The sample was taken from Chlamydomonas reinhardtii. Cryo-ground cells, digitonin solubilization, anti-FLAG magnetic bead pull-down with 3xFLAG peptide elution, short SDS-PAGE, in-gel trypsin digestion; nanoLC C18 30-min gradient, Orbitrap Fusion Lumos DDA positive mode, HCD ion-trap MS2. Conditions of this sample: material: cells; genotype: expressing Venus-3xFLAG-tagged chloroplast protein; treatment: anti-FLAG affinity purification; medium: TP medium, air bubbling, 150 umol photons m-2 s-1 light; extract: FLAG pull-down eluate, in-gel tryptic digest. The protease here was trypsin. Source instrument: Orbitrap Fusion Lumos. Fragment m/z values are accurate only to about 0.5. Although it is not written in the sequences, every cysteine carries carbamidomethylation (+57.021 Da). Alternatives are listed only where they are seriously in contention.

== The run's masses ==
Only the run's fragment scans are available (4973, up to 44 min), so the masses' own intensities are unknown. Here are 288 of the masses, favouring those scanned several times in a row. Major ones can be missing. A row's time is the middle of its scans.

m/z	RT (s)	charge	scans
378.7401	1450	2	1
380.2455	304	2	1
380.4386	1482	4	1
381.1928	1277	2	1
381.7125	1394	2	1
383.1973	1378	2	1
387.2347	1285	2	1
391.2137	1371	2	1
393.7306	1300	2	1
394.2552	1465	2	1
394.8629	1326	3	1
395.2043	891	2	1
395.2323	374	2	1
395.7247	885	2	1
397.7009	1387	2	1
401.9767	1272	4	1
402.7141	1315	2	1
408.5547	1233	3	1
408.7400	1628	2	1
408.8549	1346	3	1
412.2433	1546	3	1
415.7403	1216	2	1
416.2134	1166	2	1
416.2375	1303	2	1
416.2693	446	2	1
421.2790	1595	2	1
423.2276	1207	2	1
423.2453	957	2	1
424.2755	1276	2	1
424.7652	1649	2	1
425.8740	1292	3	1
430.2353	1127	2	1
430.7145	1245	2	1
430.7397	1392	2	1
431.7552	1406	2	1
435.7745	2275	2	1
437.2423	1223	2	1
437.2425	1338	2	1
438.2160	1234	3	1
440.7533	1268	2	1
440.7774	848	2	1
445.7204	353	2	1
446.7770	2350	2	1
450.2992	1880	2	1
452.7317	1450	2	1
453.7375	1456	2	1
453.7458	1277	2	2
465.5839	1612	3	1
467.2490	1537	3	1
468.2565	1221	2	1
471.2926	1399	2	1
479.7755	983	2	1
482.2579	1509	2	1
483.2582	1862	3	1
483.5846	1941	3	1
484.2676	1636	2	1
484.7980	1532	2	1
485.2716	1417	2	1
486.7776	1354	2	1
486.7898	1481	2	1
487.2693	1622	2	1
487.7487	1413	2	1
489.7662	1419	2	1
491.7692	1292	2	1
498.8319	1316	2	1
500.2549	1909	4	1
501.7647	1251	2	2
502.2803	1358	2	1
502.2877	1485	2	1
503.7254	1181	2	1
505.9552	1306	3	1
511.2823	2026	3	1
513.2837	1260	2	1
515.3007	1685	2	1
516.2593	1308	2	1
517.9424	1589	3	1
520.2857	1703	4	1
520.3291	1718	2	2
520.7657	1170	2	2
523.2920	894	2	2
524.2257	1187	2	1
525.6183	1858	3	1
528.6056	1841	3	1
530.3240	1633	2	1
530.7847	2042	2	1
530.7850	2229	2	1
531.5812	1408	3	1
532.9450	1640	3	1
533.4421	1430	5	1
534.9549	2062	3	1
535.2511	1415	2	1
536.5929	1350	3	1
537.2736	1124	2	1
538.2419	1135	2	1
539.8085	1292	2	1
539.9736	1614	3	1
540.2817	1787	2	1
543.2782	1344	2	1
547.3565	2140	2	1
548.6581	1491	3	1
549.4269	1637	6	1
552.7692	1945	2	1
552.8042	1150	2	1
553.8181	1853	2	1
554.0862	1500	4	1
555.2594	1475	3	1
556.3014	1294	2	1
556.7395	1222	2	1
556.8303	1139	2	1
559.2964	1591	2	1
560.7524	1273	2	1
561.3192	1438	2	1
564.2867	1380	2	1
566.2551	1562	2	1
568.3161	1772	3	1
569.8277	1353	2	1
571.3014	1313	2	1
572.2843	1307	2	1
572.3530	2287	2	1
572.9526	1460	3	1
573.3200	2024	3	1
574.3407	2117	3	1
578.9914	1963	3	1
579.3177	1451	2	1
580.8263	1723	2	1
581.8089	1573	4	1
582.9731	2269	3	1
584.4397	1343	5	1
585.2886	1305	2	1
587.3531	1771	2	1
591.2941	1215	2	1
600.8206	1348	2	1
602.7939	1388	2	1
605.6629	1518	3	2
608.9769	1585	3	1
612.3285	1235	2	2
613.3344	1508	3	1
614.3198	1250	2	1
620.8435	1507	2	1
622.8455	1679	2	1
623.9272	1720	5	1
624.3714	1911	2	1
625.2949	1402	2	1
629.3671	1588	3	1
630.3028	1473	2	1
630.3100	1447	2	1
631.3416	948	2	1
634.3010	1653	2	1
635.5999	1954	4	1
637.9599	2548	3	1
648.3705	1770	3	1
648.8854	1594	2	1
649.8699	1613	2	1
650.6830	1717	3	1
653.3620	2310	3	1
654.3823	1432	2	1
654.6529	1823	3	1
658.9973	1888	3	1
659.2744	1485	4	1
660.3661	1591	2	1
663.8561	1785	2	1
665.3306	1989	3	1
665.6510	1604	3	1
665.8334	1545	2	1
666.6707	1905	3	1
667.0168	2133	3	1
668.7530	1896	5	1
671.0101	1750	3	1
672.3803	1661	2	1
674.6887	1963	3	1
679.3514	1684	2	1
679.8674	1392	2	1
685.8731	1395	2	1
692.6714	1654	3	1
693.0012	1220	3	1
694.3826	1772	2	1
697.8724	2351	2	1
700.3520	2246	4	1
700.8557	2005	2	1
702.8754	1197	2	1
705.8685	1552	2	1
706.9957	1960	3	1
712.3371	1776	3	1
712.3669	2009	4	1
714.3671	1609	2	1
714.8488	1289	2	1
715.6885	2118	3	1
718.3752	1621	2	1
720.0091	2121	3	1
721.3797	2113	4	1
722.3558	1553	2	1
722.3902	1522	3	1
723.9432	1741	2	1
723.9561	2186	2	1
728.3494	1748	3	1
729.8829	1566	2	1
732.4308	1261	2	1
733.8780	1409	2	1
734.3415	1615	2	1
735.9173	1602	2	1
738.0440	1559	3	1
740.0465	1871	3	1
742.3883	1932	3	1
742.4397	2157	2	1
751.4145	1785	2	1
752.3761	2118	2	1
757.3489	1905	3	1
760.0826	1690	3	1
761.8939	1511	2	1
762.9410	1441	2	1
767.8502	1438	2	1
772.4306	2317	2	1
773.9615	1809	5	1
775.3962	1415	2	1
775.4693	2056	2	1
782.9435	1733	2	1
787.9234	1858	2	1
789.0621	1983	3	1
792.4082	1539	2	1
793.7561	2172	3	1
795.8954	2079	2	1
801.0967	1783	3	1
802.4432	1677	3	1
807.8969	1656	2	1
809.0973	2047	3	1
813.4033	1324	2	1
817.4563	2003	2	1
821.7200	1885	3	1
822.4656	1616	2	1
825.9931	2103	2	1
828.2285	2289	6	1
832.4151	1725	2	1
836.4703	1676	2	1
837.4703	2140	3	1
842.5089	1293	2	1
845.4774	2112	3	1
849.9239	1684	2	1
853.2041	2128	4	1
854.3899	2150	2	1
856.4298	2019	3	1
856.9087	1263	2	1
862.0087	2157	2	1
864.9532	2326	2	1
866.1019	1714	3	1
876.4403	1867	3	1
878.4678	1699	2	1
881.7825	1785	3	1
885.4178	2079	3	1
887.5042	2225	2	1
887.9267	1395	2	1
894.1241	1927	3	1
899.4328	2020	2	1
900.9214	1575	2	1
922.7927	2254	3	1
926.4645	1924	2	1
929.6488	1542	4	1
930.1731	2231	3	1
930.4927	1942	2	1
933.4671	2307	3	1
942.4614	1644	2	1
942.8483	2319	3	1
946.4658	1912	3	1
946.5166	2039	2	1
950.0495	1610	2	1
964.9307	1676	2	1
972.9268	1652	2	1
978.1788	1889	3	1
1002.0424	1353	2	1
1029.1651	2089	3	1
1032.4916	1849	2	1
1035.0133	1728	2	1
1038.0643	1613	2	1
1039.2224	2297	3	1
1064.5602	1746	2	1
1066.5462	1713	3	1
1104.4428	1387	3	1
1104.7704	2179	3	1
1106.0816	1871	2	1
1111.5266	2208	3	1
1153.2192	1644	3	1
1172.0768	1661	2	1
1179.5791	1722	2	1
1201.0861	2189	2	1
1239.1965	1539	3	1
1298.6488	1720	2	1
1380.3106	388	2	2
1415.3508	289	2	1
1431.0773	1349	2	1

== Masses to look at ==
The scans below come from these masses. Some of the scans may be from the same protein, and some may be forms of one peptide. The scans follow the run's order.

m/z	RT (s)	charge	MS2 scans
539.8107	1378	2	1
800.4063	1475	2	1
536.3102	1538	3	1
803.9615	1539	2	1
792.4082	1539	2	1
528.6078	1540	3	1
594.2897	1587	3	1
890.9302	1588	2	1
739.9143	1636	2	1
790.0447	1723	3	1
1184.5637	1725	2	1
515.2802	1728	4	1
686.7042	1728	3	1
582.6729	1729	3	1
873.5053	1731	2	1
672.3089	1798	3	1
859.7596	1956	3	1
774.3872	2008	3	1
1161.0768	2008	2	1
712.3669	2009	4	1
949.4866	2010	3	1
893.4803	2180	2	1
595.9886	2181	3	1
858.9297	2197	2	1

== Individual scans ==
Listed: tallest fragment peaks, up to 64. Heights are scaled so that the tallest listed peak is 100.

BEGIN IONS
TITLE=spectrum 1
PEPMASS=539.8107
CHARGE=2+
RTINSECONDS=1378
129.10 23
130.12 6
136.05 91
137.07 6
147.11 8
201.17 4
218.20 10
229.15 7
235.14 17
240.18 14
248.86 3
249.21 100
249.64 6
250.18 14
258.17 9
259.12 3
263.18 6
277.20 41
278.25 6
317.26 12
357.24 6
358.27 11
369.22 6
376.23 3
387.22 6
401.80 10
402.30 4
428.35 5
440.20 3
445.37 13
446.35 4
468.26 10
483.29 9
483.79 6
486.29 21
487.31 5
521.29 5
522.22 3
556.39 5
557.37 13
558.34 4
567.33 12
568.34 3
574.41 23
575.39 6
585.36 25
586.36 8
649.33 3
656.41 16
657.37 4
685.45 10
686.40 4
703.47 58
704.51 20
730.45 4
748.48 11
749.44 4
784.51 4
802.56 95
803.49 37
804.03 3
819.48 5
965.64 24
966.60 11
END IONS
Candidate: LYVEEKVAK
Conf.: very strong, 99%
Protein: Sigma 54 modulation/S30EA ribosomal protein C-terminal domain-containing protein (CHLRE_05g237450v5, A0A2K3DSW0)
Fragment ions:
- y1-H2O, 129.10
- immonium Y, 136.05
- y1, 147.11
- y2-NH3, 201.17
- y2, 218.20
- a2, 249.21
- b2, 277.20
- y3, 317.26
- b3-H2O, 358.27
- b3, 376.23
- y7²⁺, 401.80
- y4-NH3, 428.35
- y4, 445.37
- y4+i, 446.35
- y8²⁺, 483.29
- y5-H2O, 556.39
- y5-NH3, 557.37
- y5-NH3+i, 558.34
- y5, 574.41
- y5+i, 575.39
- y6-H2O, 685.45
- y6, 703.47
- y6+i, 704.51
- y7-H2O, 784.51
- y7, 802.56
- y7+i, 803.49
- y8, 965.64
- y8+i, 966.60

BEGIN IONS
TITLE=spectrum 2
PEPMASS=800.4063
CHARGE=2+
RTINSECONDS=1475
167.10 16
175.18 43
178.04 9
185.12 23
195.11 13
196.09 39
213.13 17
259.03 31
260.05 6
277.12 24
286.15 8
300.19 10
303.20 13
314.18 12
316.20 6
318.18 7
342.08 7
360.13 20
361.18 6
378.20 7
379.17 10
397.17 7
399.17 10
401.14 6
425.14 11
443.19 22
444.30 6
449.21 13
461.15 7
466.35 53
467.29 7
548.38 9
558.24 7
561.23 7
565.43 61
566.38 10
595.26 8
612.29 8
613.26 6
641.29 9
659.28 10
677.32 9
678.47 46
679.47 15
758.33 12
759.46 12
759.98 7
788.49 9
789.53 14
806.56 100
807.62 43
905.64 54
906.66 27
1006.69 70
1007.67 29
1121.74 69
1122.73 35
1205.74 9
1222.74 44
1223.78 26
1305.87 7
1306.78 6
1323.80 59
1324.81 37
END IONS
Candidate: EM[Oxidation]TTDTVQIVYKR
Conf.: very strong, 99%
Protein: Sigma 54 modulation/S30EA ribosomal protein C-terminal domain-containing protein (CHLRE_05g237450v5, A0A2K3DSW0)
Fragment ions:
- y1, 175.18
- b2, 277.12
- y2-NH3, 286.15
- y2, 303.20
- b3-H2O, 360.13
- b3, 378.20
- b4-H2O, 461.15
- y3, 466.35
- y3+i, 467.29
- y4-NH3, 548.38
- y4, 565.43
- y4+i, 566.38
- b6-H2O, 677.32
- y5, 678.47
- y5+i, 679.47
- y6-NH3, 789.53
- y6, 806.56
- y6+i, 807.62
- y7, 905.64
- y7+i, 906.66
- y8, 1006.69
- y8+i, 1007.67
- y9, 1121.74
- y9+i, 1122.73
- y10-NH3, 1205.74
- y10, 1222.74
- y10+i, 1223.78
- y11-H2O, 1305.87
- y11, 1323.80
- y11+i, 1324.81

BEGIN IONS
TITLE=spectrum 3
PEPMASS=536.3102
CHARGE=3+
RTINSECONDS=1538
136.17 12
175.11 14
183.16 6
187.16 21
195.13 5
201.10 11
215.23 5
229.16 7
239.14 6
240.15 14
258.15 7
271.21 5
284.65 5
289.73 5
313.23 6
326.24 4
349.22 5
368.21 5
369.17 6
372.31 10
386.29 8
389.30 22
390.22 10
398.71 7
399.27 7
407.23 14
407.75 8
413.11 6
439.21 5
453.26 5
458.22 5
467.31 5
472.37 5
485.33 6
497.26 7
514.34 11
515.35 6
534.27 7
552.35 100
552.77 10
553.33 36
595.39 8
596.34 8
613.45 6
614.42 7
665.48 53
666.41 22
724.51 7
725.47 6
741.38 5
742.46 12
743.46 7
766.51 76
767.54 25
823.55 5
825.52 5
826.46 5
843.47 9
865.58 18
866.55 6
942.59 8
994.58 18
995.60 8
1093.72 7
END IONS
Candidate: KEQKVEVTIYTLR
Conf.: very strong, 99%
Protein: Sigma 54 modulation/S30EA ribosomal protein C-terminal domain-containing protein (CHLRE_05g237450v5, A0A2K3DSW0)
Fragment ions:
- immonium Y, 136.17
- y1, 175.11
- b2-H2O, 240.15
- b2, 258.15
- y2-NH3, 271.21
- b3-H2O, 368.21
- b3, 386.29
- y3, 389.30
- b10³⁺, 407.23
- b4, 514.34
- y4-H2O, 534.27
- y4, 552.35
- b5-H2O, 595.39
- b5-NH3, 596.34
- b5, 613.45
- y5, 665.48
- y5+i, 666.41
- b6, 742.46
- b6+i, 743.46
- y6, 766.51
- y6+i, 767.54
- b7-H2O, 823.55
- y7, 865.58
- y7+i, 866.55
- b8, 942.59
- y8, 994.58
- y8+i, 995.60
- y9, 1093.72

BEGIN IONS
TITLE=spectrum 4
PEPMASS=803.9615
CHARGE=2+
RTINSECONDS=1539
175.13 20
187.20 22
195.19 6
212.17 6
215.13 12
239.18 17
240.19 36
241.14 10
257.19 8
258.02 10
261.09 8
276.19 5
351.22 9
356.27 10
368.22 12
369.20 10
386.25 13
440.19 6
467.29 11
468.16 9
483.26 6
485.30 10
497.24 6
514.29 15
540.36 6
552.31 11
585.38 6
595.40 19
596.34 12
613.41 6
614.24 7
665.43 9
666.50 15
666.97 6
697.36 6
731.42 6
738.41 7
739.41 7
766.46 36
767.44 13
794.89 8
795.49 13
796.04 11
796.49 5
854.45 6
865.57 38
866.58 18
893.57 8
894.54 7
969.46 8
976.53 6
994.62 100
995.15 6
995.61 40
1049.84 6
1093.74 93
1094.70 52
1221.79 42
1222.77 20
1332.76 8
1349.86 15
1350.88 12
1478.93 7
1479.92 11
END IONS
The same neutral mass as scan 3, at another charge and at about the same time. Recurring here: that scan's b5, y1, y4, y5, y6, y7, y8 and y9.
Candidate: KEQKVEVTIYTLR
Conf.: strong, 95%
Protein: Sigma 54 modulation/S30EA ribosomal protein C-terminal domain-containing protein (CHLRE_05g237450v5, A0A2K3DSW0)
Fragment ions:
- y1, 175.13
- b2-H2O, 240.19
- b3-H2O, 368.22
- b3, 386.25
- b4-NH3, 497.24
- b4, 514.29
- y4, 552.31
- a5, 585.38
- b5-H2O, 595.40
- b5, 613.41
- y5, 665.43
- y11-H2O²⁺, 666.50
- y6, 766.46
- y6+i, 767.44
- prec-H2O²⁺, 794.89
- y7, 865.57
- y7+i, 866.58
- y8-H2O, 976.53
- y8, 994.62
- y9, 1093.74
- y9+i, 1094.70
- y10, 1221.79
- y10+i, 1222.77
- y11-NH3, 1332.76
- y11, 1349.86
- y11+i, 1350.88
- y12, 1478.93

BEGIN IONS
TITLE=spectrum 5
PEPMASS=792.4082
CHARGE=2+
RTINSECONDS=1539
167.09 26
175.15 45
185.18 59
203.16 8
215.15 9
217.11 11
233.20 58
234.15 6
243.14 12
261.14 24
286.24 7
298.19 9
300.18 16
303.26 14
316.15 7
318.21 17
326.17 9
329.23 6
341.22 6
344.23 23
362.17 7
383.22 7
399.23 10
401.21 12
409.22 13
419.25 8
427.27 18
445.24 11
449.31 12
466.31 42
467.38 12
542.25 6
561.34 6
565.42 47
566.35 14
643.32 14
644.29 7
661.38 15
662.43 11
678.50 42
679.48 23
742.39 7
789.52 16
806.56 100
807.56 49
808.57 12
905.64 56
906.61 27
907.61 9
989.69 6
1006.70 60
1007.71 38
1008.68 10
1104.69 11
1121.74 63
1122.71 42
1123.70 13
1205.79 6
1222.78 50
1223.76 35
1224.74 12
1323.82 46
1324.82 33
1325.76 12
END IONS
Relative to scan 2, the neutral mass is about 16.00 Da lighter. Shared peaks include that scan's y4, y5, y6, y7, y8, y9, y10 and y11. Shifted by that mass: that scan's b2 to 261.14, b3 to 362.17.
Candidate: EMTTDTVQIVYKR
Conf.: very strong, 99%
Protein: Sigma 54 modulation/S30EA ribosomal protein C-terminal domain-containing protein (CHLRE_05g237450v5, A0A2K3DSW0)
Fragment ions:
- y1, 175.15
- a2, 233.20
- b2-H2O, 243.14
- b2, 261.14
- y2-NH3, 286.24
- y2, 303.26
- b3-H2O, 344.23
- b3, 362.17
- b4-H2O, 445.24
- y3-NH3, 449.31
- y3, 466.31
- y3+i, 467.38
- y4, 565.42
- y4+i, 566.35
- b6-H2O or y5-NH3, 661.38
- y5, 678.50
- y5+i, 679.48
- y6-NH3, 789.52
- y6, 806.56
- y6+i, 807.56
- y7, 905.64
- y7+i, 906.61
- y8-NH3, 989.69
- y8, 1006.70
- y8+i, 1007.71
- y9-NH3, 1104.69
- y9, 1121.74
- y9+i, 1122.71
- y10-NH3, 1205.79
- y10, 1222.78
- y10+i, 1223.76
- y11, 1323.82
- y11+i, 1324.82

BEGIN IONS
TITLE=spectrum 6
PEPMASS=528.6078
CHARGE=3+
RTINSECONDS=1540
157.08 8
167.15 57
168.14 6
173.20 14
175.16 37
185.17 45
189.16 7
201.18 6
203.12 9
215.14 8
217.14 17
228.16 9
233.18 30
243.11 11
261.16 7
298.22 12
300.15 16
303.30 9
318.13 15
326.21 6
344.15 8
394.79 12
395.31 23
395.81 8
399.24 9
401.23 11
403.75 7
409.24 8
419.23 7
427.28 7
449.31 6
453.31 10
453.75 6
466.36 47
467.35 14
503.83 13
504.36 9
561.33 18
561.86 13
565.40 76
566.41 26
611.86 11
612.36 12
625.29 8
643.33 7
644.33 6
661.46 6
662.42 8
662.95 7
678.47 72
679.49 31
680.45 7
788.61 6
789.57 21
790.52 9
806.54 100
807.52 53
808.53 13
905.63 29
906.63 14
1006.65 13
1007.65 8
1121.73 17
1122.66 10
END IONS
The same neutral mass as scan 5, at another charge and at about the same time. Shared peaks include that scan's y2, y3, y4, y5, y6, y7, y8 and y9.
Candidate: EMTTDTVQIVYKR
Conf.: very strong, 99%
Protein: Sigma 54 modulation/S30EA ribosomal protein C-terminal domain-containing protein (CHLRE_05g237450v5, A0A2K3DSW0)
Fragment ions:
- y1-H2O, 157.08
- y1, 175.16
- a2, 233.18
- b2-H2O, 243.11
- b2, 261.16
- y2, 303.30
- b3-H2O, 344.15
- y6²⁺, 403.75
- y3-NH3, 449.31
- y7²⁺, 453.31
- y3, 466.36
- y3+i, 467.35
- y8²⁺, 503.83
- y9²⁺, 561.33
- y4, 565.40
- y4+i, 566.41
- y10²⁺, 611.86
- y5-NH3, 661.46
- y11²⁺, 662.42
- y5, 678.47
- y5+i, 679.49
- y6, 806.54
- y6+i, 807.52
- y7, 905.63
- y7+i, 906.63
- y8, 1006.65
- y8+i, 1007.65
- y9, 1121.73
- y9+i, 1122.66

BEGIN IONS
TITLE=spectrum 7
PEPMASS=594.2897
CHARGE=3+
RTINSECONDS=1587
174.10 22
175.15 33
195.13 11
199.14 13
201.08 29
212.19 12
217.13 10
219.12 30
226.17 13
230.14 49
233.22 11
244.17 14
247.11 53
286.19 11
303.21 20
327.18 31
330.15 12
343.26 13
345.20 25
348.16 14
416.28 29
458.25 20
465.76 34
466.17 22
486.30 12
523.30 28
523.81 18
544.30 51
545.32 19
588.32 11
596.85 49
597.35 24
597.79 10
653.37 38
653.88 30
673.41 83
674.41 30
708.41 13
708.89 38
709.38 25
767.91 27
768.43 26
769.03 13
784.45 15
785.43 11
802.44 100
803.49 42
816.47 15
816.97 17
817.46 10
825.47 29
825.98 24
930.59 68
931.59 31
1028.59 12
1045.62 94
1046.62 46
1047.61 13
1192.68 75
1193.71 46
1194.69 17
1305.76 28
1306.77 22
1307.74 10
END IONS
Candidate: MDTQLFDKEEQLQR
Conf.: very strong, 99%
Protein: Sigma 54 modulation/S30EA ribosomal protein C-terminal domain-containing protein (CHLRE_05g237450v5, A0A2K3DSW0)
Fragment ions:
- y1, 175.15
- a2, 219.12
- b2, 247.11
- y2-NH3, 286.19
- y2, 303.21
- b3-H2O, 330.15
- b3, 348.16
- y3, 416.28
- b4-H2O, 458.25
- y7²⁺, 465.76
- y8²⁺, 523.30
- y4, 544.30
- y4+i, 545.32
- y9²⁺, 596.85
- y10²⁺, 653.37
- y5, 673.41
- y5+i, 674.41
- a6 or y11-H2O²⁺, 708.41
- y12²⁺, 767.91
- y6-H2O, 784.45
- y6, 802.44
- y6+i, 803.49
- y13-H2O²⁺, 816.47
- y13²⁺, 825.47
- y7, 930.59
- y7+i, 931.59
- y8, 1045.62
- y8+i, 1046.62
- y9, 1192.68
- y9+i, 1193.71
- y10, 1305.76
- y10+i, 1306.77

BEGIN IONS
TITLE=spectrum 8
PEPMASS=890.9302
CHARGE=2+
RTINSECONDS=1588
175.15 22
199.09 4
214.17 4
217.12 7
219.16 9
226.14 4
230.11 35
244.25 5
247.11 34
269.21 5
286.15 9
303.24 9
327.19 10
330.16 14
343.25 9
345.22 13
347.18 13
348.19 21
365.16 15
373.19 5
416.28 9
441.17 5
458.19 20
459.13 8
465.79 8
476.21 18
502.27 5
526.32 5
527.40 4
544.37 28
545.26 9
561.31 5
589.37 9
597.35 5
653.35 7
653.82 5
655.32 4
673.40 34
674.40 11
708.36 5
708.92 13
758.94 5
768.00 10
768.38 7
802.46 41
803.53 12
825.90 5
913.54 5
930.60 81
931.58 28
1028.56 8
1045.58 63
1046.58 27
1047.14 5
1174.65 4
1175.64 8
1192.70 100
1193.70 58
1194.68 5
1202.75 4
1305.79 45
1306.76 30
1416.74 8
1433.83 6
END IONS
The same neutral mass as scan 7, at another charge and at about the same time. Shared peaks include scan 7's y6, y7, y7²⁺, y8, y9, y10, y10²⁺ and y12²⁺.
Candidate: MDTQLFDKEEQLQR
Conf.: very strong, 99%
Protein: Sigma 54 modulation/S30EA ribosomal protein C-terminal domain-containing protein (CHLRE_05g237450v5, A0A2K3DSW0)
Fragment ions:
- y1, 175.15
- a2, 219.16
- b2, 247.11
- y2-NH3, 286.15
- y2, 303.24
- b3-H2O, 330.16
- b3, 348.19
- y3, 416.28
- b4-H2O, 458.19
- y7²⁺, 465.79
- b4, 476.21
- y4-H2O, 526.32
- y4, 544.37
- y4+i, 545.26
- a5, 561.31
- b5, 589.37
- y10²⁺, 653.35
- y5-H2O, 655.32
- y5, 673.40
- y5+i, 674.40
- a6, 708.36
- y12-H2O²⁺, 758.94
- y12²⁺, 768.00
- y6, 802.46
- y6+i, 803.53
- y7-NH3, 913.54
- y7, 930.60
- y7+i, 931.58
- y8-NH3, 1028.56
- y8, 1045.58
- y8+i, 1046.58
- y9-H2O, 1174.65
- y9-NH3, 1175.64
- y9, 1192.70
- y9+i, 1193.70
- y10, 1305.79
- y10+i, 1306.76
- y11-NH3, 1416.74
- y11, 1433.83

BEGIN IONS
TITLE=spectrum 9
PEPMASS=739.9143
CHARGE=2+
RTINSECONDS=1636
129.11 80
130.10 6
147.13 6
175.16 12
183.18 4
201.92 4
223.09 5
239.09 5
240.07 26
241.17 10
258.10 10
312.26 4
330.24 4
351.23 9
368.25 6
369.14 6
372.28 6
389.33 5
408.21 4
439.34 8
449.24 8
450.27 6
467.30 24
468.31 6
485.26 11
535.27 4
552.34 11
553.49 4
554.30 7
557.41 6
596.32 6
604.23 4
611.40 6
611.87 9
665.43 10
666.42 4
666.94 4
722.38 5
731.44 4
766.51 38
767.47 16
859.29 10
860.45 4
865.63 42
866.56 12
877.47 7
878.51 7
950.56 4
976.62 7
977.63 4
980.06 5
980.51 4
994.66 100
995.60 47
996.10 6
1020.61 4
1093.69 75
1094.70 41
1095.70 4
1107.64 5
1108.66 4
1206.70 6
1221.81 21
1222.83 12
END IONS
Compared with scan 4, this peptide measures about 128.09 Da lighter. Shared peaks include that scan's y1, y4, y5, y6, y7, y8, y9 and y10. Shifted by that mass: that scan's b3 to 258.10 (b2 here), b5 to 485.26 (b4 here).
Candidate: EQKVEVTIYTLR
Conf.: very strong, 99%
Protein: Sigma 54 modulation/S30EA ribosomal protein C-terminal domain-containing protein (CHLRE_05g237450v5, A0A2K3DSW0)
Fragment ions:
- y1, 175.16
- b2-H2O, 240.07
- b2, 258.10
- b3-H2O, 368.25
- b3-NH3, 369.14
- y3-NH3, 372.28
- y3, 389.33
- b4-H2O, 467.30
- b4, 485.26
- y4-NH3, 535.27
- y4, 552.34
- y4+i, 553.49
- b5-H2O, 596.32
- y10²⁺, 611.40
- y5, 665.43
- y5+i, 666.42
- y6, 766.51
- y6+i, 767.47
- y7, 865.63
- y7+i, 866.56
- y8-H2O, 976.62
- y8, 994.66
- y8+i, 995.60
- y9, 1093.69
- y9+i, 1094.70
- y10, 1221.81
- y10+i, 1222.83

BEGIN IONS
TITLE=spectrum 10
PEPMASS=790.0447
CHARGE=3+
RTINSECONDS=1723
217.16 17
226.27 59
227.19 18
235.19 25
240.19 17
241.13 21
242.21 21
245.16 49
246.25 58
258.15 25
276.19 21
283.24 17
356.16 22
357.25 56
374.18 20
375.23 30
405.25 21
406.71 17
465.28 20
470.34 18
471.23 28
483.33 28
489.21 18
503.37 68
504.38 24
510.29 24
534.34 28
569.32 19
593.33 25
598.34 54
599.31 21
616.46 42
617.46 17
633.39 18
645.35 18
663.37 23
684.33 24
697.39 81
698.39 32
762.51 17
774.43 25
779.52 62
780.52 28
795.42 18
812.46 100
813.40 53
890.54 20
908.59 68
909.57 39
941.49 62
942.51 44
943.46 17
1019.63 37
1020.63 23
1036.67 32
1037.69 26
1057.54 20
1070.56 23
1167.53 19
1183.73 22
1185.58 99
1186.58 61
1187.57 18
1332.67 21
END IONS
Candidate: AGPKEDVDEEDFQEYLKEVK
Conf.: very strong, 99%
Protein: Sigma 54 modulation/S30EA ribosomal protein C-terminal domain-containing protein (CHLRE_05g237450v5, A0A2K3DSW0)
Fragment ions:
- b3, 226.27
- y2, 246.25
- y3-H2O, 357.25
- y3, 375.23
- b8²⁺, 406.71
- b5-H2O, 465.28
- b9²⁺, 471.23
- b5, 483.33
- y4, 503.37
- y4+i, 504.38
- b11²⁺, 593.33
- b6, 598.34
- b6+i, 599.31
- y5, 616.46
- y5+i, 617.46
- b7, 697.39
- b7+i, 698.39
- y6-NH3, 762.51
- y6, 779.52
- y6+i, 780.52
- b14²⁺ or b8-NH3, 795.42
- b8, 812.46
- b8+i, 813.40
- y7-H2O, 890.54
- y7, 908.59
- y7+i, 909.57
- b9, 941.49
- b9+i, 942.51
- y8-NH3, 1019.63
- y8-NH3+i, 1020.63
- y8, 1036.67
- y8+i, 1037.69
- b10, 1070.56
- b11-H2O, 1167.53
- y9, 1183.73
- b11, 1185.58
- b11+i, 1186.58
- b12, 1332.67

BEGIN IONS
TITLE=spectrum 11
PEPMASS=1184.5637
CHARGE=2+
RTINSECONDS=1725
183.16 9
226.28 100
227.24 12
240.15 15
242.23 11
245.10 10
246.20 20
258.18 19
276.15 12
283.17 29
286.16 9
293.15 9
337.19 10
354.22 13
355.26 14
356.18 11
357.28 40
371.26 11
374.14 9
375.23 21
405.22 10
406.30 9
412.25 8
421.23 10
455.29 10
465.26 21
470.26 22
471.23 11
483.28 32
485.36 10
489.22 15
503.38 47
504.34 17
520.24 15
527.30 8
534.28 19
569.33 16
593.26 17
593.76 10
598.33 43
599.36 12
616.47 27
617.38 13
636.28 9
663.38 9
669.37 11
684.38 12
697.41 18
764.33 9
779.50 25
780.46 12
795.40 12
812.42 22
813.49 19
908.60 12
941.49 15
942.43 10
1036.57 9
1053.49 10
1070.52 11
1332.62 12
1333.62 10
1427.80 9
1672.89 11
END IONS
The same neutral mass as scan 10, at another charge and at about the same time. The peaks in common include that scan's b12, y2, y3, y4, y5, y6, y7 and y8.
Candidate: AGPKEDVDEEDFQEYLKEVK
Conf.: very strong, 99%
Protein: Sigma 54 modulation/S30EA ribosomal protein C-terminal domain-containing protein (CHLRE_05g237450v5, A0A2K3DSW0)
Fragment ions:
- b3, 226.28
- y2, 246.20
- b4-NH3, 337.19
- b4, 354.22
- y3-H2O, 357.28
- y3, 375.23
- a5, 455.29
- b5-H2O, 465.26
- b5, 483.28
- y4-H2O, 485.36
- y4, 503.38
- y4+i, 504.34
- b11²⁺, 593.26
- b6, 598.33
- b6+i, 599.36
- y5, 616.47
- y5+i, 617.38
- a7, 669.37
- b7, 697.41
- y6, 779.50
- y6+i, 780.46
- b8-NH3, 795.40
- b8, 812.42
- y7, 908.60
- b9, 941.49
- b9+i, 942.43
- y8, 1036.57
- b10-NH3, 1053.49
- b10, 1070.52
- b12, 1332.62
- b12+i, 1333.62
- y11, 1427.80

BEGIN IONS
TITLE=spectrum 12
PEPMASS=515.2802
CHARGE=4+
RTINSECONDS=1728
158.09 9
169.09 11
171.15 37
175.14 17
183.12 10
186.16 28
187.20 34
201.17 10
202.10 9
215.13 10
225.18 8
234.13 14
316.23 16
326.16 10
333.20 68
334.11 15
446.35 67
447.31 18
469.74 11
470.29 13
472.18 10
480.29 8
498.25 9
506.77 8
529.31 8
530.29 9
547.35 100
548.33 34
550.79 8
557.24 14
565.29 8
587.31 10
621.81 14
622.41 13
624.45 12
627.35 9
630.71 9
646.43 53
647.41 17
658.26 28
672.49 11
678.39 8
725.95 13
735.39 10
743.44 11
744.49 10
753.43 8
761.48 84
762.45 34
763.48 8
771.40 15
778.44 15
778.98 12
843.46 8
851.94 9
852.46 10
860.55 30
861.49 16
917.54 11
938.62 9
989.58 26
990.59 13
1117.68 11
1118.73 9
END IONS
Candidate: AVANFSHTLKEVDVTLSAR
Conf.: very strong, 99%
Protein: Sigma 54 modulation/S30EA ribosomal protein C-terminal domain-containing protein (CHLRE_05g237450v5, A0A2K3DSW0)
Fragment ions:
- y1-NH3, 158.09
- b2, 171.15
- y1, 175.14
- y3-NH3, 316.23
- y3, 333.20
- y4, 446.35
- y4+i, 447.31
- y5-H2O, 529.31
- y5-NH3, 530.29
- y5, 547.35
- y5+i, 548.33
- y6, 646.43
- y6+i, 647.41
- y7-H2O, 743.44
- y7, 761.48
- y7+i, 762.45
- y14²⁺, 778.44
- y15²⁺, 851.94
- y8, 860.55
- y8+i, 861.49
- y9, 989.58
- y9+i, 990.59
- y10, 1117.68
- y10+i, 1118.73

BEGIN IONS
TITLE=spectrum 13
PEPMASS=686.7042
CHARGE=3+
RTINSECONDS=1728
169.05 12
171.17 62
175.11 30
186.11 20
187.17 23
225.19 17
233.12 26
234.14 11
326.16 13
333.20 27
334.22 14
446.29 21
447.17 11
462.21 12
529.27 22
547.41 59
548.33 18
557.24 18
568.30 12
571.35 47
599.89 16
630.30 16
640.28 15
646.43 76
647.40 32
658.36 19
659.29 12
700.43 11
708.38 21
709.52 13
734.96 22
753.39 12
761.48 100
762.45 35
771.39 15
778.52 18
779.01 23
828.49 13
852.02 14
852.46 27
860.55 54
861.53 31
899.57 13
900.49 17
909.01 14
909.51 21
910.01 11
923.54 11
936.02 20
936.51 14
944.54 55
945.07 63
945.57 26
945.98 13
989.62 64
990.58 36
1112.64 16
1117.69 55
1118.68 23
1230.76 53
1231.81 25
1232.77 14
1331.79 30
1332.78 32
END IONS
Same neutral mass as scan 12, in a different charge state and at about the same time. The peaks in common include scan 12's y4, y5, y6, y7, y8, y9, y10 and y14²⁺.
Candidate: AVANFSHTLKEVDVTLSAR
Conf.: very strong, 99%
Protein: Sigma 54 modulation/S30EA ribosomal protein C-terminal domain-containing protein (CHLRE_05g237450v5, A0A2K3DSW0)
Fragment ions:
- b2, 171.17
- y1, 175.11
- y3, 333.20
- y4, 446.29
- y5, 547.41
- y5+i, 548.33
- b11²⁺, 599.89
- y17³⁺, 630.30
- y6, 646.43
- y6+i, 647.40
- y13²⁺, 734.96
- y7, 761.48
- y7+i, 762.45
- y14²⁺, 778.52
- b8, 828.49
- y15²⁺, 852.46
- y8, 860.55
- y8+i, 861.53
- y16²⁺, 909.01
- b9-H2O, 923.54
- y17²⁺, 944.54
- y9, 989.62
- y9+i, 990.58
- y10, 1117.69
- y10+i, 1118.68
- y11, 1230.76
- y11+i, 1231.81
- y12, 1331.79
- y12+i, 1332.78

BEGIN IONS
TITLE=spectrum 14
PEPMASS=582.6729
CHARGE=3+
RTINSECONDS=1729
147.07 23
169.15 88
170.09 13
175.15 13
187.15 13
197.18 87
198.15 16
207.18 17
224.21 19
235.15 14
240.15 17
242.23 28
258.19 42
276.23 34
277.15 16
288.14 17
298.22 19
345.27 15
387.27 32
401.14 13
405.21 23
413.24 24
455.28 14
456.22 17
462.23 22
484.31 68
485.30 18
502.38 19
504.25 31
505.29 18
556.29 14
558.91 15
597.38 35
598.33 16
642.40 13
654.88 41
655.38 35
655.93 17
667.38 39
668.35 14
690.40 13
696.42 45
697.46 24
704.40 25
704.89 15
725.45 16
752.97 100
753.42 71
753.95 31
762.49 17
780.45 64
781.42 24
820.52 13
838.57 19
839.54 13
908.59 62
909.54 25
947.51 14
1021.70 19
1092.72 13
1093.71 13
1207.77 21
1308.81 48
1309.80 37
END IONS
Candidate: KLPVTDAIKLYVEEK
Conf.: very strong, 99%
Protein: Sigma 54 modulation/S30EA ribosomal protein C-terminal domain-containing protein (CHLRE_05g237450v5, A0A2K3DSW0)
Fragment ions:
- y1, 147.07
- b2-H2O, 224.21
- b2, 242.23
- y2-H2O, 258.19
- y2, 276.23
- y3-H2O, 387.27
- y3, 405.21
- y8-H2O²⁺ or y13³⁺, 502.38
- y4, 504.25
- y11²⁺, 654.88
- y5, 667.38
- y5+i, 668.35
- y12²⁺, 704.40
- b7, 725.45
- y13²⁺, 752.97
- y6-H2O, 762.49
- y6, 780.45
- y6+i, 781.42
- b8-H2O, 820.52
- b8, 838.57
- b8+i, 839.54
- y7, 908.59
- y7+i, 909.54
- y8, 1021.70
- y9, 1092.72
- y10, 1207.77
- y11, 1308.81
- y11+i, 1309.80

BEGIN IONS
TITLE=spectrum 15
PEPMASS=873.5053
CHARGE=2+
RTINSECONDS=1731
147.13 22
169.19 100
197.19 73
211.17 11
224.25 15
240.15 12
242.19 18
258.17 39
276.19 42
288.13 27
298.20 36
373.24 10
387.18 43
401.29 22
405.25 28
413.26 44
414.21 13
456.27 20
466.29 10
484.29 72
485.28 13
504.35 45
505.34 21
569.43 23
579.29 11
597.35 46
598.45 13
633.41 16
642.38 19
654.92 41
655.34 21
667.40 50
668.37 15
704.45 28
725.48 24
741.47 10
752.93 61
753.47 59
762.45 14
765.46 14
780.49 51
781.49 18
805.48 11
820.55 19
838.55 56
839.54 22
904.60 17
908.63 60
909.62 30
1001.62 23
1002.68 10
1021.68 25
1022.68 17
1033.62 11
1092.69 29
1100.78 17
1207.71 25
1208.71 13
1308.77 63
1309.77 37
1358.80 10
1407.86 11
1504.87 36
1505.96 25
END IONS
The same neutral mass as scan 14, in a different charge state and at about the same time. The peaks in common include that scan's y7, y8, y9, y10, y11, y11²⁺, y12²⁺ and y13²⁺.
Candidate: KLPVTDAIKLYVEEK
Conf.: very strong, 99%
Protein: Sigma 54 modulation/S30EA ribosomal protein C-terminal domain-containing protein (CHLRE_05g237450v5, A0A2K3DSW0)
Fragment ions:
- y1, 147.13
- b2-H2O, 224.25
- b2, 242.19
- y2-H2O, 258.17
- y2, 276.19
- y3, 405.25
- y4, 504.35
- y11²⁺, 654.92
- y5, 667.40
- y5+i, 668.37
- y12²⁺, 704.45
- b7, 725.48
- y13²⁺, 752.93
- y6-H2O, 762.45
- y6, 780.49
- y6+i, 781.49
- b8-H2O, 820.55
- b8, 838.55
- b8+i, 839.54
- y7, 908.63
- y7+i, 909.62
- y8, 1021.68
- y8+i, 1022.68
- y9, 1092.69
- y10, 1207.71
- y10+i, 1208.71
- y11, 1308.77
- y11+i, 1309.77
- y12, 1407.86
- y13, 1504.87
- y13+i, 1505.96

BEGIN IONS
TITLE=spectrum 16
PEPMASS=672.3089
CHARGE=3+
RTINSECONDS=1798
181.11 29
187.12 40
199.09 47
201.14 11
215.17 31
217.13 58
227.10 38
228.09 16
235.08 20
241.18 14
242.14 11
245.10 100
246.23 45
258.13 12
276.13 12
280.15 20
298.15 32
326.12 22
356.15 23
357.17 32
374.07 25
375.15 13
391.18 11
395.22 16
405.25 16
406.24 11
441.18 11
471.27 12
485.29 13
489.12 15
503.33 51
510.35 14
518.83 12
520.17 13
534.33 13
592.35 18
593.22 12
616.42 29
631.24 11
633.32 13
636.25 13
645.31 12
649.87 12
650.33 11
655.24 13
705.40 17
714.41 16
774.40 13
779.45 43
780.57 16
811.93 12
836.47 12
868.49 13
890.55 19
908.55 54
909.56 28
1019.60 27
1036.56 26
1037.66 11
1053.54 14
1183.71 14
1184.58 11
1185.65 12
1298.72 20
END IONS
Relative to scan 10, the neutral mass is about 353.21 Da lighter. Shared peaks include that scan's y2, y4, y5, y6, y7, y8 and y9. Moved by the same mass: that scan's b6 to 245.10 (b2 here).
Candidate: EDVDEEDFQEYLKEVK
Conf.: very strong, 99%
Protein: Sigma 54 modulation/S30EA ribosomal protein C-terminal domain-containing protein (CHLRE_05g237450v5, A0A2K3DSW0)
Fragment ions:
- a2, 217.13
- b2-H2O, 227.10
- b2, 245.10
- y2, 246.23
- b3-H2O, 326.12
- b4-H2O, 441.18
- y4-H2O, 485.29
- y4, 503.33
- y8²⁺, 518.83
- y9²⁺, 592.35
- y5, 616.42
- y10²⁺, 649.87
- y11-H2O²⁺, 705.40
- y11²⁺, 714.41
- y6, 779.45
- y6+i, 780.57
- b13-H2O²⁺, 811.93
- y13²⁺, 836.47
- y7-H2O, 890.55
- y7, 908.55
- y7+i, 909.56
- y8-NH3, 1019.60
- y8, 1036.56
- y8+i, 1037.66
- y9, 1183.71
- y9+i, 1184.58
- y10, 1298.72

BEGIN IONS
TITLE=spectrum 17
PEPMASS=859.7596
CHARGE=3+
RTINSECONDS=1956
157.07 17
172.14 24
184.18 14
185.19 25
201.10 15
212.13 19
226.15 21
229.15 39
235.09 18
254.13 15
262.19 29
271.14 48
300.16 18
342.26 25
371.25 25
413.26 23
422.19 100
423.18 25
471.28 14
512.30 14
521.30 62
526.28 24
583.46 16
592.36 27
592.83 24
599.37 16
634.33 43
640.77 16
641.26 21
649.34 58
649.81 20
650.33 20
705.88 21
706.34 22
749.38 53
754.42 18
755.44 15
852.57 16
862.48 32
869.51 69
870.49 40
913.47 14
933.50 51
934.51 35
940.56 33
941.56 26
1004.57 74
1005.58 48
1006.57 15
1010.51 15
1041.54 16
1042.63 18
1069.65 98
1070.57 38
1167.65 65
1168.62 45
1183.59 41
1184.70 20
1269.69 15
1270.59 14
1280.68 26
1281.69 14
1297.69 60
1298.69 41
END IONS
Candidate: NGVVRVEDAENNLYAAIDLVCDK
Conf.: very strong, 99%
Protein: Sigma 54 modulation/S30EA ribosomal protein C-terminal domain-containing protein (CHLRE_05g237450v5, A0A2K3DSW0)
Fragment ions:
- b2, 172.14
- b3-NH3, 254.13
- y2, 262.19
- b3, 271.14
- a4, 342.26
- y3, 422.19
- y3+i, 423.18
- y4, 521.30
- b5, 526.28
- b11-H2O²⁺, 583.46
- b11²⁺, 592.36
- y5, 634.33
- b12²⁺, 649.34
- b13²⁺, 706.34
- y6, 749.38
- b7, 754.42
- y7, 862.48
- b8, 869.51
- b8+i, 870.49
- y8, 933.50
- y8+i, 934.51
- b9, 940.56
- y9, 1004.57
- y9+i, 1005.58
- a10, 1041.54
- b10, 1069.65
- b10+i, 1070.57
- y10, 1167.65
- y10+i, 1168.62
- b11, 1183.59
- b11+i, 1184.70
- y11, 1280.68
- y11+i, 1281.69
- b12, 1297.69
- b12+i, 1298.69

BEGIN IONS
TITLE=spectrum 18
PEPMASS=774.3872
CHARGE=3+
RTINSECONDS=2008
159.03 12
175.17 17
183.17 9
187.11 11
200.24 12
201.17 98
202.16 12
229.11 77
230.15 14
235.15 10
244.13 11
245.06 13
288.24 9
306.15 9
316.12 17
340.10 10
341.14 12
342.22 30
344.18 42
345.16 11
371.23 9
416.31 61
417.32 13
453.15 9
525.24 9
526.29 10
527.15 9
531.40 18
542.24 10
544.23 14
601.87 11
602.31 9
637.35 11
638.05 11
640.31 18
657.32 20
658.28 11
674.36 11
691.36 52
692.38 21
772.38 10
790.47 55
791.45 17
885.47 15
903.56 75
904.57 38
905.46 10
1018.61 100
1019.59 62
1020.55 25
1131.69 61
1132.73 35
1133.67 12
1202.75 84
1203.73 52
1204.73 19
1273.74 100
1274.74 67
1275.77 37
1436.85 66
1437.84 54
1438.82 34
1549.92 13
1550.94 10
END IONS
Candidate: VEDAENNLYAAIDLVCDKIR
Conf.: very strong, 99%
Protein: Sigma 54 modulation/S30EA ribosomal protein C-terminal domain-containing protein (CHLRE_05g237450v5, A0A2K3DSW0)
Fragment ions:
- y1, 175.17
- a2, 201.17
- b2, 229.11
- y2, 288.24
- a3, 316.12
- b3, 344.18
- y3, 416.31
- y3+i, 417.32
- b5-H2O, 526.29
- y4, 531.40
- b5, 544.23
- y10²⁺, 601.87
- y11²⁺, 637.35
- b6-H2O, 640.31
- y5-NH3, 674.36
- y5, 691.36
- y5+i, 692.38
- b7, 772.38
- y6, 790.47
- y6+i, 791.45
- b8, 885.47
- y7, 903.56
- y7+i, 904.57
- y8, 1018.61
- y8+i, 1019.59
- y9, 1131.69
- y9+i, 1132.73
- y10, 1202.75
- y10+i, 1203.73
- y11, 1273.74
- y11+i, 1274.74
- y12, 1436.85
- y12+i, 1437.84
- y13, 1549.92
- y13+i, 1550.94

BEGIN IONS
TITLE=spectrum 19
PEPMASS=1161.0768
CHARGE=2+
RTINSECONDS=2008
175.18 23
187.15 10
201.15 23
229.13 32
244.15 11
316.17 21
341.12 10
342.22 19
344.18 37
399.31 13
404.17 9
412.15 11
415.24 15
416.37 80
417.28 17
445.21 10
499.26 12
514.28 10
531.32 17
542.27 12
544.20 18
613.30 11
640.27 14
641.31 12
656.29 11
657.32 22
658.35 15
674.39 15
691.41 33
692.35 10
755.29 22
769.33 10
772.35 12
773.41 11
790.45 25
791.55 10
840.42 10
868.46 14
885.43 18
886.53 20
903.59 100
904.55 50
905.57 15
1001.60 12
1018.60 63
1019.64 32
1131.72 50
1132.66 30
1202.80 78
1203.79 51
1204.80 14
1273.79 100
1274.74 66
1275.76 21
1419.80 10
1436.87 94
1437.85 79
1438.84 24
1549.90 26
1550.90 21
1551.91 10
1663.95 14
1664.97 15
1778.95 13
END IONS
Same neutral mass as scan 18, at another charge and at about the same time. Shared peaks include scan 18's y6, y7, y8, y9, y10, y11, y12 and y13.
Candidate: VEDAENNLYAAIDLVCDKIR
Conf.: very strong, 99%
Protein: Sigma 54 modulation/S30EA ribosomal protein C-terminal domain-containing protein (CHLRE_05g237450v5, A0A2K3DSW0)
Fragment ions:
- y1, 175.18
- a2, 201.15
- b2, 229.13
- a3, 316.17
- b3, 344.18
- y3-NH3, 399.31
- b4, 415.24
- y3, 416.37
- y3+i, 417.28
- y4-NH3, 514.28
- y4, 531.32
- b5, 544.20
- b6-H2O, 640.27
- b6, 658.35
- y5-NH3, 674.39
- y5, 691.41
- y5+i, 692.35
- b7-NH3, 755.29
- b7, 772.35
- y6, 790.45
- y6+i, 791.55
- b8-NH3, 868.46
- b8, 885.43
- y7-NH3, 886.53
- y7, 903.59
- y7+i, 904.55
- y8-NH3, 1001.60
- y8, 1018.60
- y8+i, 1019.64
- y9, 1131.72
- y9+i, 1132.66
- y10, 1202.80
- y10+i, 1203.79
- y11, 1273.79
- y11+i, 1274.74
- y12-NH3, 1419.80
- y12, 1436.87
- y12+i, 1437.85
- y13, 1549.90
- y13+i, 1550.90
- y14, 1663.95
- y14+i, 1664.97

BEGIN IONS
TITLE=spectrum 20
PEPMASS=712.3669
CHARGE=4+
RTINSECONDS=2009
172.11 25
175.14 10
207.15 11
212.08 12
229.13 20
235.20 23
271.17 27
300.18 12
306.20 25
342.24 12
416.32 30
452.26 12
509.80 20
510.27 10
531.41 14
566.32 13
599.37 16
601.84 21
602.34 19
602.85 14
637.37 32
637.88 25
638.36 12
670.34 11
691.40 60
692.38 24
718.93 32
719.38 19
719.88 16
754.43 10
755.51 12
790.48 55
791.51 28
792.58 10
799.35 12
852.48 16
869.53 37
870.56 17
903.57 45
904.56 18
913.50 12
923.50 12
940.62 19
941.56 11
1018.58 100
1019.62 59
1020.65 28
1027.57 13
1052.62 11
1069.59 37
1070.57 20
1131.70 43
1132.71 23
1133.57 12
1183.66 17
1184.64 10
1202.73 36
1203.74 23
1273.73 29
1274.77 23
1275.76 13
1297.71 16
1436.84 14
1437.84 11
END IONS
Against scan 17, the neutral mass is about 269.18 Da heavier. Shared peaks include that scan's b2, b3, b7, b8, b9, b10, b11 and b12. Moved by the same mass: scan 17's y2 to 531.41 (y4 here), y3 to 691.40 (y5 here), y4 to 790.48 (y6 here), y5 to 903.57 (y7 here), y6 to 1018.58 (y8 here).
Candidate: NGVVRVEDAENNLYAAIDLVCDKIR
Conf.: very strong, 99%
Protein: Sigma 54 modulation/S30EA ribosomal protein C-terminal domain-containing protein (CHLRE_05g237450v5, A0A2K3DSW0)
Fragment ions:
- b2, 172.11
- y1, 175.14
- b3, 271.17
- a4, 342.24
- y3, 416.32
- y7²⁺, 452.26
- y8²⁺, 509.80
- y4, 531.41
- y9²⁺, 566.32
- y10²⁺, 601.84
- y11²⁺, 637.37
- y5, 691.40
- y5+i, 692.38
- y12²⁺, 718.93
- b7, 754.43
- y6, 790.48
- y6+i, 791.51
- b8-NH3, 852.48
- b8, 869.53
- b8+i, 870.56
- y7, 903.57
- y7+i, 904.56
- b9-NH3, 923.50
- b9, 940.62
- b9+i, 941.56
- y8, 1018.58
- y8+i, 1019.62
- b10-NH3, 1052.62
- b10, 1069.59
- b10+i, 1070.57
- y9, 1131.70
- y9+i, 1132.71
- b11, 1183.66
- b11+i, 1184.64
- y10, 1202.73
- y10+i, 1203.74
- y11, 1273.73
- y11+i, 1274.77
- b12, 1297.71
- y12, 1436.84
- y12+i, 1437.84

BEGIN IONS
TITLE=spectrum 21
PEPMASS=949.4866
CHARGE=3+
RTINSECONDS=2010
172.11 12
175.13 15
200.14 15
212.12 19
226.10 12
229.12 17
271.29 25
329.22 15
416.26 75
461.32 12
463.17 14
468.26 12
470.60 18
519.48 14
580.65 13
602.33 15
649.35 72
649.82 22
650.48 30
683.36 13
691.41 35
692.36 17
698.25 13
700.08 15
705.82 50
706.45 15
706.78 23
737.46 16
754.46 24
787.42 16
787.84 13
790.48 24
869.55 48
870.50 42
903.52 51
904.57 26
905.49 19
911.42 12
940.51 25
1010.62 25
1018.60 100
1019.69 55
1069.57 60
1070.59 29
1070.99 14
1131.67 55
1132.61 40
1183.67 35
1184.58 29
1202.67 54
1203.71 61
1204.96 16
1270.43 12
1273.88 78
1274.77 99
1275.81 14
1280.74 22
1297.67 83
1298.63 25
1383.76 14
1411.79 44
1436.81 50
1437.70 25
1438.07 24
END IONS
Same neutral mass as scan 20, at another charge and at about the same time. The peaks in common include scan 20's y5, y6, y7, y8, y9, y10, y11 and y12.
Candidate: NGVVRVEDAENNLYAAIDLVCDKIR
Conf.: very strong, 99%
Protein: Sigma 54 modulation/S30EA ribosomal protein C-terminal domain-containing protein (CHLRE_05g237450v5, A0A2K3DSW0)
Fragment ions:
- b2, 172.11
- y1, 175.13
- b3, 271.29
- y3, 416.26
- b12²⁺, 649.35
- y5, 691.41
- y5+i, 692.36
- b13²⁺, 705.82
- b7-NH3, 737.46
- b7, 754.46
- b14²⁺, 787.42
- y6, 790.48
- b8, 869.55
- y7, 903.52
- y7+i, 904.57
- b9, 940.51
- y8, 1018.60
- y8+i, 1019.69
- b10, 1069.57
- b10+i, 1070.59
- y9, 1131.67
- y9+i, 1132.61
- b11, 1183.67
- b11+i, 1184.58
- y10, 1202.67
- y11, 1273.88
- b12, 1297.67
- b12+i, 1298.63
- y12, 1436.81
- y12+i, 1437.70

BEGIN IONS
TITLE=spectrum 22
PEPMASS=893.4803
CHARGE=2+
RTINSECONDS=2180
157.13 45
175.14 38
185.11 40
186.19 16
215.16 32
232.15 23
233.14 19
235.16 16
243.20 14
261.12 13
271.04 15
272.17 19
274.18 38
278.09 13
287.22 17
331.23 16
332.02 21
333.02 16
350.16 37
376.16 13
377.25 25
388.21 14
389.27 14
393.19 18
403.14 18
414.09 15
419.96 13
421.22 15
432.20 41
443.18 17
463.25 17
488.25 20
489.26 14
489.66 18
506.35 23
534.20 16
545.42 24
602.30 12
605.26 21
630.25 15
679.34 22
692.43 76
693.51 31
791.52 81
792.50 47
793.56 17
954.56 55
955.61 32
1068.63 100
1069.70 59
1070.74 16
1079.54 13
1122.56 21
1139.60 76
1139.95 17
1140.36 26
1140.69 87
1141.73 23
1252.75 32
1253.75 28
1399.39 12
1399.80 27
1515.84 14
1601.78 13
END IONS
Candidate: LASDFLANYVFLTVGR
Conf.: very strong, 99%
Protein: RNA helicase (CHLRE_10g427700v5, A0A2K3D9L7)
Fragment ions:
- a2, 157.13
- y1, 175.14
- b2, 185.11
- y2-NH3, 215.16
- y2, 232.15
- b3, 272.17
- y3, 331.23
- y4, 432.20
- a5, 506.35
- b5, 534.20
- y5, 545.42
- y6, 692.43
- y6+i, 693.51
- y7, 791.52
- y7+i, 792.50
- y8, 954.56
- y8+i, 955.61
- y9, 1068.63
- y9+i, 1069.70
- y10-NH3, 1122.56
- y10, 1139.60
- y11, 1252.75
- y11+i, 1253.75
- y12, 1399.80
- y14, 1601.78

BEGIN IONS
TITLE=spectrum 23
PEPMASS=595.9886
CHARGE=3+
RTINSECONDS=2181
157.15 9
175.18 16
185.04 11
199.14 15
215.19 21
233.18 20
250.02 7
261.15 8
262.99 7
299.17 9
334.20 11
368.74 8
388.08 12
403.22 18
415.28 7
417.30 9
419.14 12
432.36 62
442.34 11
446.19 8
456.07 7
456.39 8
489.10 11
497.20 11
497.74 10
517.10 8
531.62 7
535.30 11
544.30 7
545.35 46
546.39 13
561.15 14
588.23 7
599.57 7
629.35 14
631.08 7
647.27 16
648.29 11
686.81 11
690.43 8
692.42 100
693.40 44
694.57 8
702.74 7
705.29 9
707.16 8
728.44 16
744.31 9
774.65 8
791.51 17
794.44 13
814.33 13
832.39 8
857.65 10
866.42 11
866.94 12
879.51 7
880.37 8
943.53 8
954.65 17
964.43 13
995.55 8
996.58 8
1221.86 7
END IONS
Same neutral mass as scan 22, in a different charge state and at about the same time. Recurring here: scan 22's b2, y1, y4, y5, y6, y7 and y8.
Candidate: LASDFLANYVFLTVGR
Conf.: very strong, 99%
Protein: RNA helicase (CHLRE_10g427700v5, A0A2K3D9L7)
Fragment ions:
- a2 or y1-H2O, 157.15
- y1, 175.18
- b2, 185.04
- y2-NH3, 215.19
- y4-NH3, 415.28
- y4, 432.36
- y5, 545.35
- y5+i, 546.39
- b6-H2O, 629.35
- b6, 647.27
- a7, 690.43
- y6, 692.42
- y6+i, 693.40
- b13²⁺, 728.44
- y7, 791.51
- b8, 832.39
- y8, 954.65
- b9, 995.55

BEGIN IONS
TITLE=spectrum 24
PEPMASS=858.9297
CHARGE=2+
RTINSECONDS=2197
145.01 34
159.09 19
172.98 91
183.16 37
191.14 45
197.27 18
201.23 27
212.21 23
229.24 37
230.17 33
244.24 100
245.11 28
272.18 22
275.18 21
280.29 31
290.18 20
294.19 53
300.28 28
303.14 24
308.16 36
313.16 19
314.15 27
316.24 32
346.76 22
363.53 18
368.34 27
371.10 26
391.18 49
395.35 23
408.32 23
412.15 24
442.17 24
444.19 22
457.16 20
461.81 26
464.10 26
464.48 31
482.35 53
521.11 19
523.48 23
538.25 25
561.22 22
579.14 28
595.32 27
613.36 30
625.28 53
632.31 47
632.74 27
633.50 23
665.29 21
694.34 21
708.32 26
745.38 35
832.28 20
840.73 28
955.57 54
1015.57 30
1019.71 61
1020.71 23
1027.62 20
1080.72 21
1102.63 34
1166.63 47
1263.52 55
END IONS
Candidate: TAAFCFPIIASMLM[Oxidation]K
Conf.: strong, 95%
Protein: RNA helicase (CHLRE_10g427700v5, A0A2K3D9L7)
Fragment ions:
- a2, 145.01
- b2, 172.98
- b3, 244.24
- y2, 294.19
- b4, 391.18
- y8²⁺, 461.81
- y4, 538.25
- y5, 625.28
- y9, 1019.71
- y9+i, 1020.71
- y10, 1166.63

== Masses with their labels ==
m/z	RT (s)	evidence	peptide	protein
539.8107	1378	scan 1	LYVEEKVAK	Sigma 54 modulation/S30EA ribosomal protein C-terminal domain-containing protein (A0A2K3DSW0)
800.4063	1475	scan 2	EM[Oxidation]TTDTVQIVYKR	Sigma 54 modulation/S30EA ribosomal protein C-terminal domain-containing protein (A0A2K3DSW0)
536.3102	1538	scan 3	KEQKVEVTIYTLR	Sigma 54 modulation/S30EA ribosomal protein C-terminal domain-containing protein (A0A2K3DSW0)
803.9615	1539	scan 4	KEQKVEVTIYTLR	Sigma 54 modulation/S30EA ribosomal protein C-terminal domain-containing protein (A0A2K3DSW0)
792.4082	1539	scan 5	EMTTDTVQIVYKR	Sigma 54 modulation/S30EA ribosomal protein C-terminal domain-containing protein (A0A2K3DSW0)
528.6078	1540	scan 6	EMTTDTVQIVYKR	Sigma 54 modulation/S30EA ribosomal protein C-terminal domain-containing protein (A0A2K3DSW0)
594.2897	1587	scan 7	MDTQLFDKEEQLQR	Sigma 54 modulation/S30EA ribosomal protein C-terminal domain-containing protein (A0A2K3DSW0)
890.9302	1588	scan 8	MDTQLFDKEEQLQR	Sigma 54 modulation/S30EA ribosomal protein C-terminal domain-containing protein (A0A2K3DSW0)
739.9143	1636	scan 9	EQKVEVTIYTLR	Sigma 54 modulation/S30EA ribosomal protein C-terminal domain-containing protein (A0A2K3DSW0)
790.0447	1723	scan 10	AGPKEDVDEEDFQEYLKEVK	Sigma 54 modulation/S30EA ribosomal protein C-terminal domain-containing protein (A0A2K3DSW0)
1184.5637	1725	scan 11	AGPKEDVDEEDFQEYLKEVK	Sigma 54 modulation/S30EA ribosomal protein C-terminal domain-containing protein (A0A2K3DSW0)
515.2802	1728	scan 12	AVANFSHTLKEVDVTLSAR	Sigma 54 modulation/S30EA ribosomal protein C-terminal domain-containing protein (A0A2K3DSW0)
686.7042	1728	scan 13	AVANFSHTLKEVDVTLSAR	Sigma 54 modulation/S30EA ribosomal protein C-terminal domain-containing protein (A0A2K3DSW0)
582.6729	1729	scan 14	KLPVTDAIKLYVEEK	Sigma 54 modulation/S30EA ribosomal protein C-terminal domain-containing protein (A0A2K3DSW0)
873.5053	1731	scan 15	KLPVTDAIKLYVEEK	Sigma 54 modulation/S30EA ribosomal protein C-terminal domain-containing protein (A0A2K3DSW0)
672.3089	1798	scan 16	EDVDEEDFQEYLKEVK	Sigma 54 modulation/S30EA ribosomal protein C-terminal domain-containing protein (A0A2K3DSW0)
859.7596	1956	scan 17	NGVVRVEDAENNLYAAIDLVCDK	Sigma 54 modulation/S30EA ribosomal protein C-terminal domain-containing protein (A0A2K3DSW0)
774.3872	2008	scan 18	VEDAENNLYAAIDLVCDKIR	Sigma 54 modulation/S30EA ribosomal protein C-terminal domain-containing protein (A0A2K3DSW0)
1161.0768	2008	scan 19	VEDAENNLYAAIDLVCDKIR	Sigma 54 modulation/S30EA ribosomal protein C-terminal domain-containing protein (A0A2K3DSW0)
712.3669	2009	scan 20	NGVVRVEDAENNLYAAIDLVCDKIR	Sigma 54 modulation/S30EA ribosomal protein C-terminal domain-containing protein (A0A2K3DSW0)
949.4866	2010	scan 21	NGVVRVEDAENNLYAAIDLVCDKIR	Sigma 54 modulation/S30EA ribosomal protein C-terminal domain-containing protein (A0A2K3DSW0)
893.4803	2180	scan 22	LASDFLANYVFLTVGR	RNA helicase (A0A2K3D9L7)
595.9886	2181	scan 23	LASDFLANYVFLTVGR	RNA helicase (A0A2K3D9L7)
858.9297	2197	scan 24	TAAFCFPIIASMLM[Oxidation]K	RNA helicase (A0A2K3D9L7)

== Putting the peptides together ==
- Scans 1, 2, 3, 4, 5, 6, 7, 8, 9, 10, 11, 12, 13, 14, 15, 16, 17, 18, 19, 20 and 21: 12 peptides of Sigma 54 modulation/S30EA ribosomal protein C-terminal domain-containing protein (CHLRE_05g237450v5, A0A2K3DSW0). These scans cover residues 78-114, 124-161, 181-214 and 259-271 of its 285 residues.
- Scans 22, 23 and 24: 2 peptides of RNA helicase (CHLRE_10g427700v5, A0A2K3D9L7). These scans cover residues 212-226 and 366-381 of its 646 residues.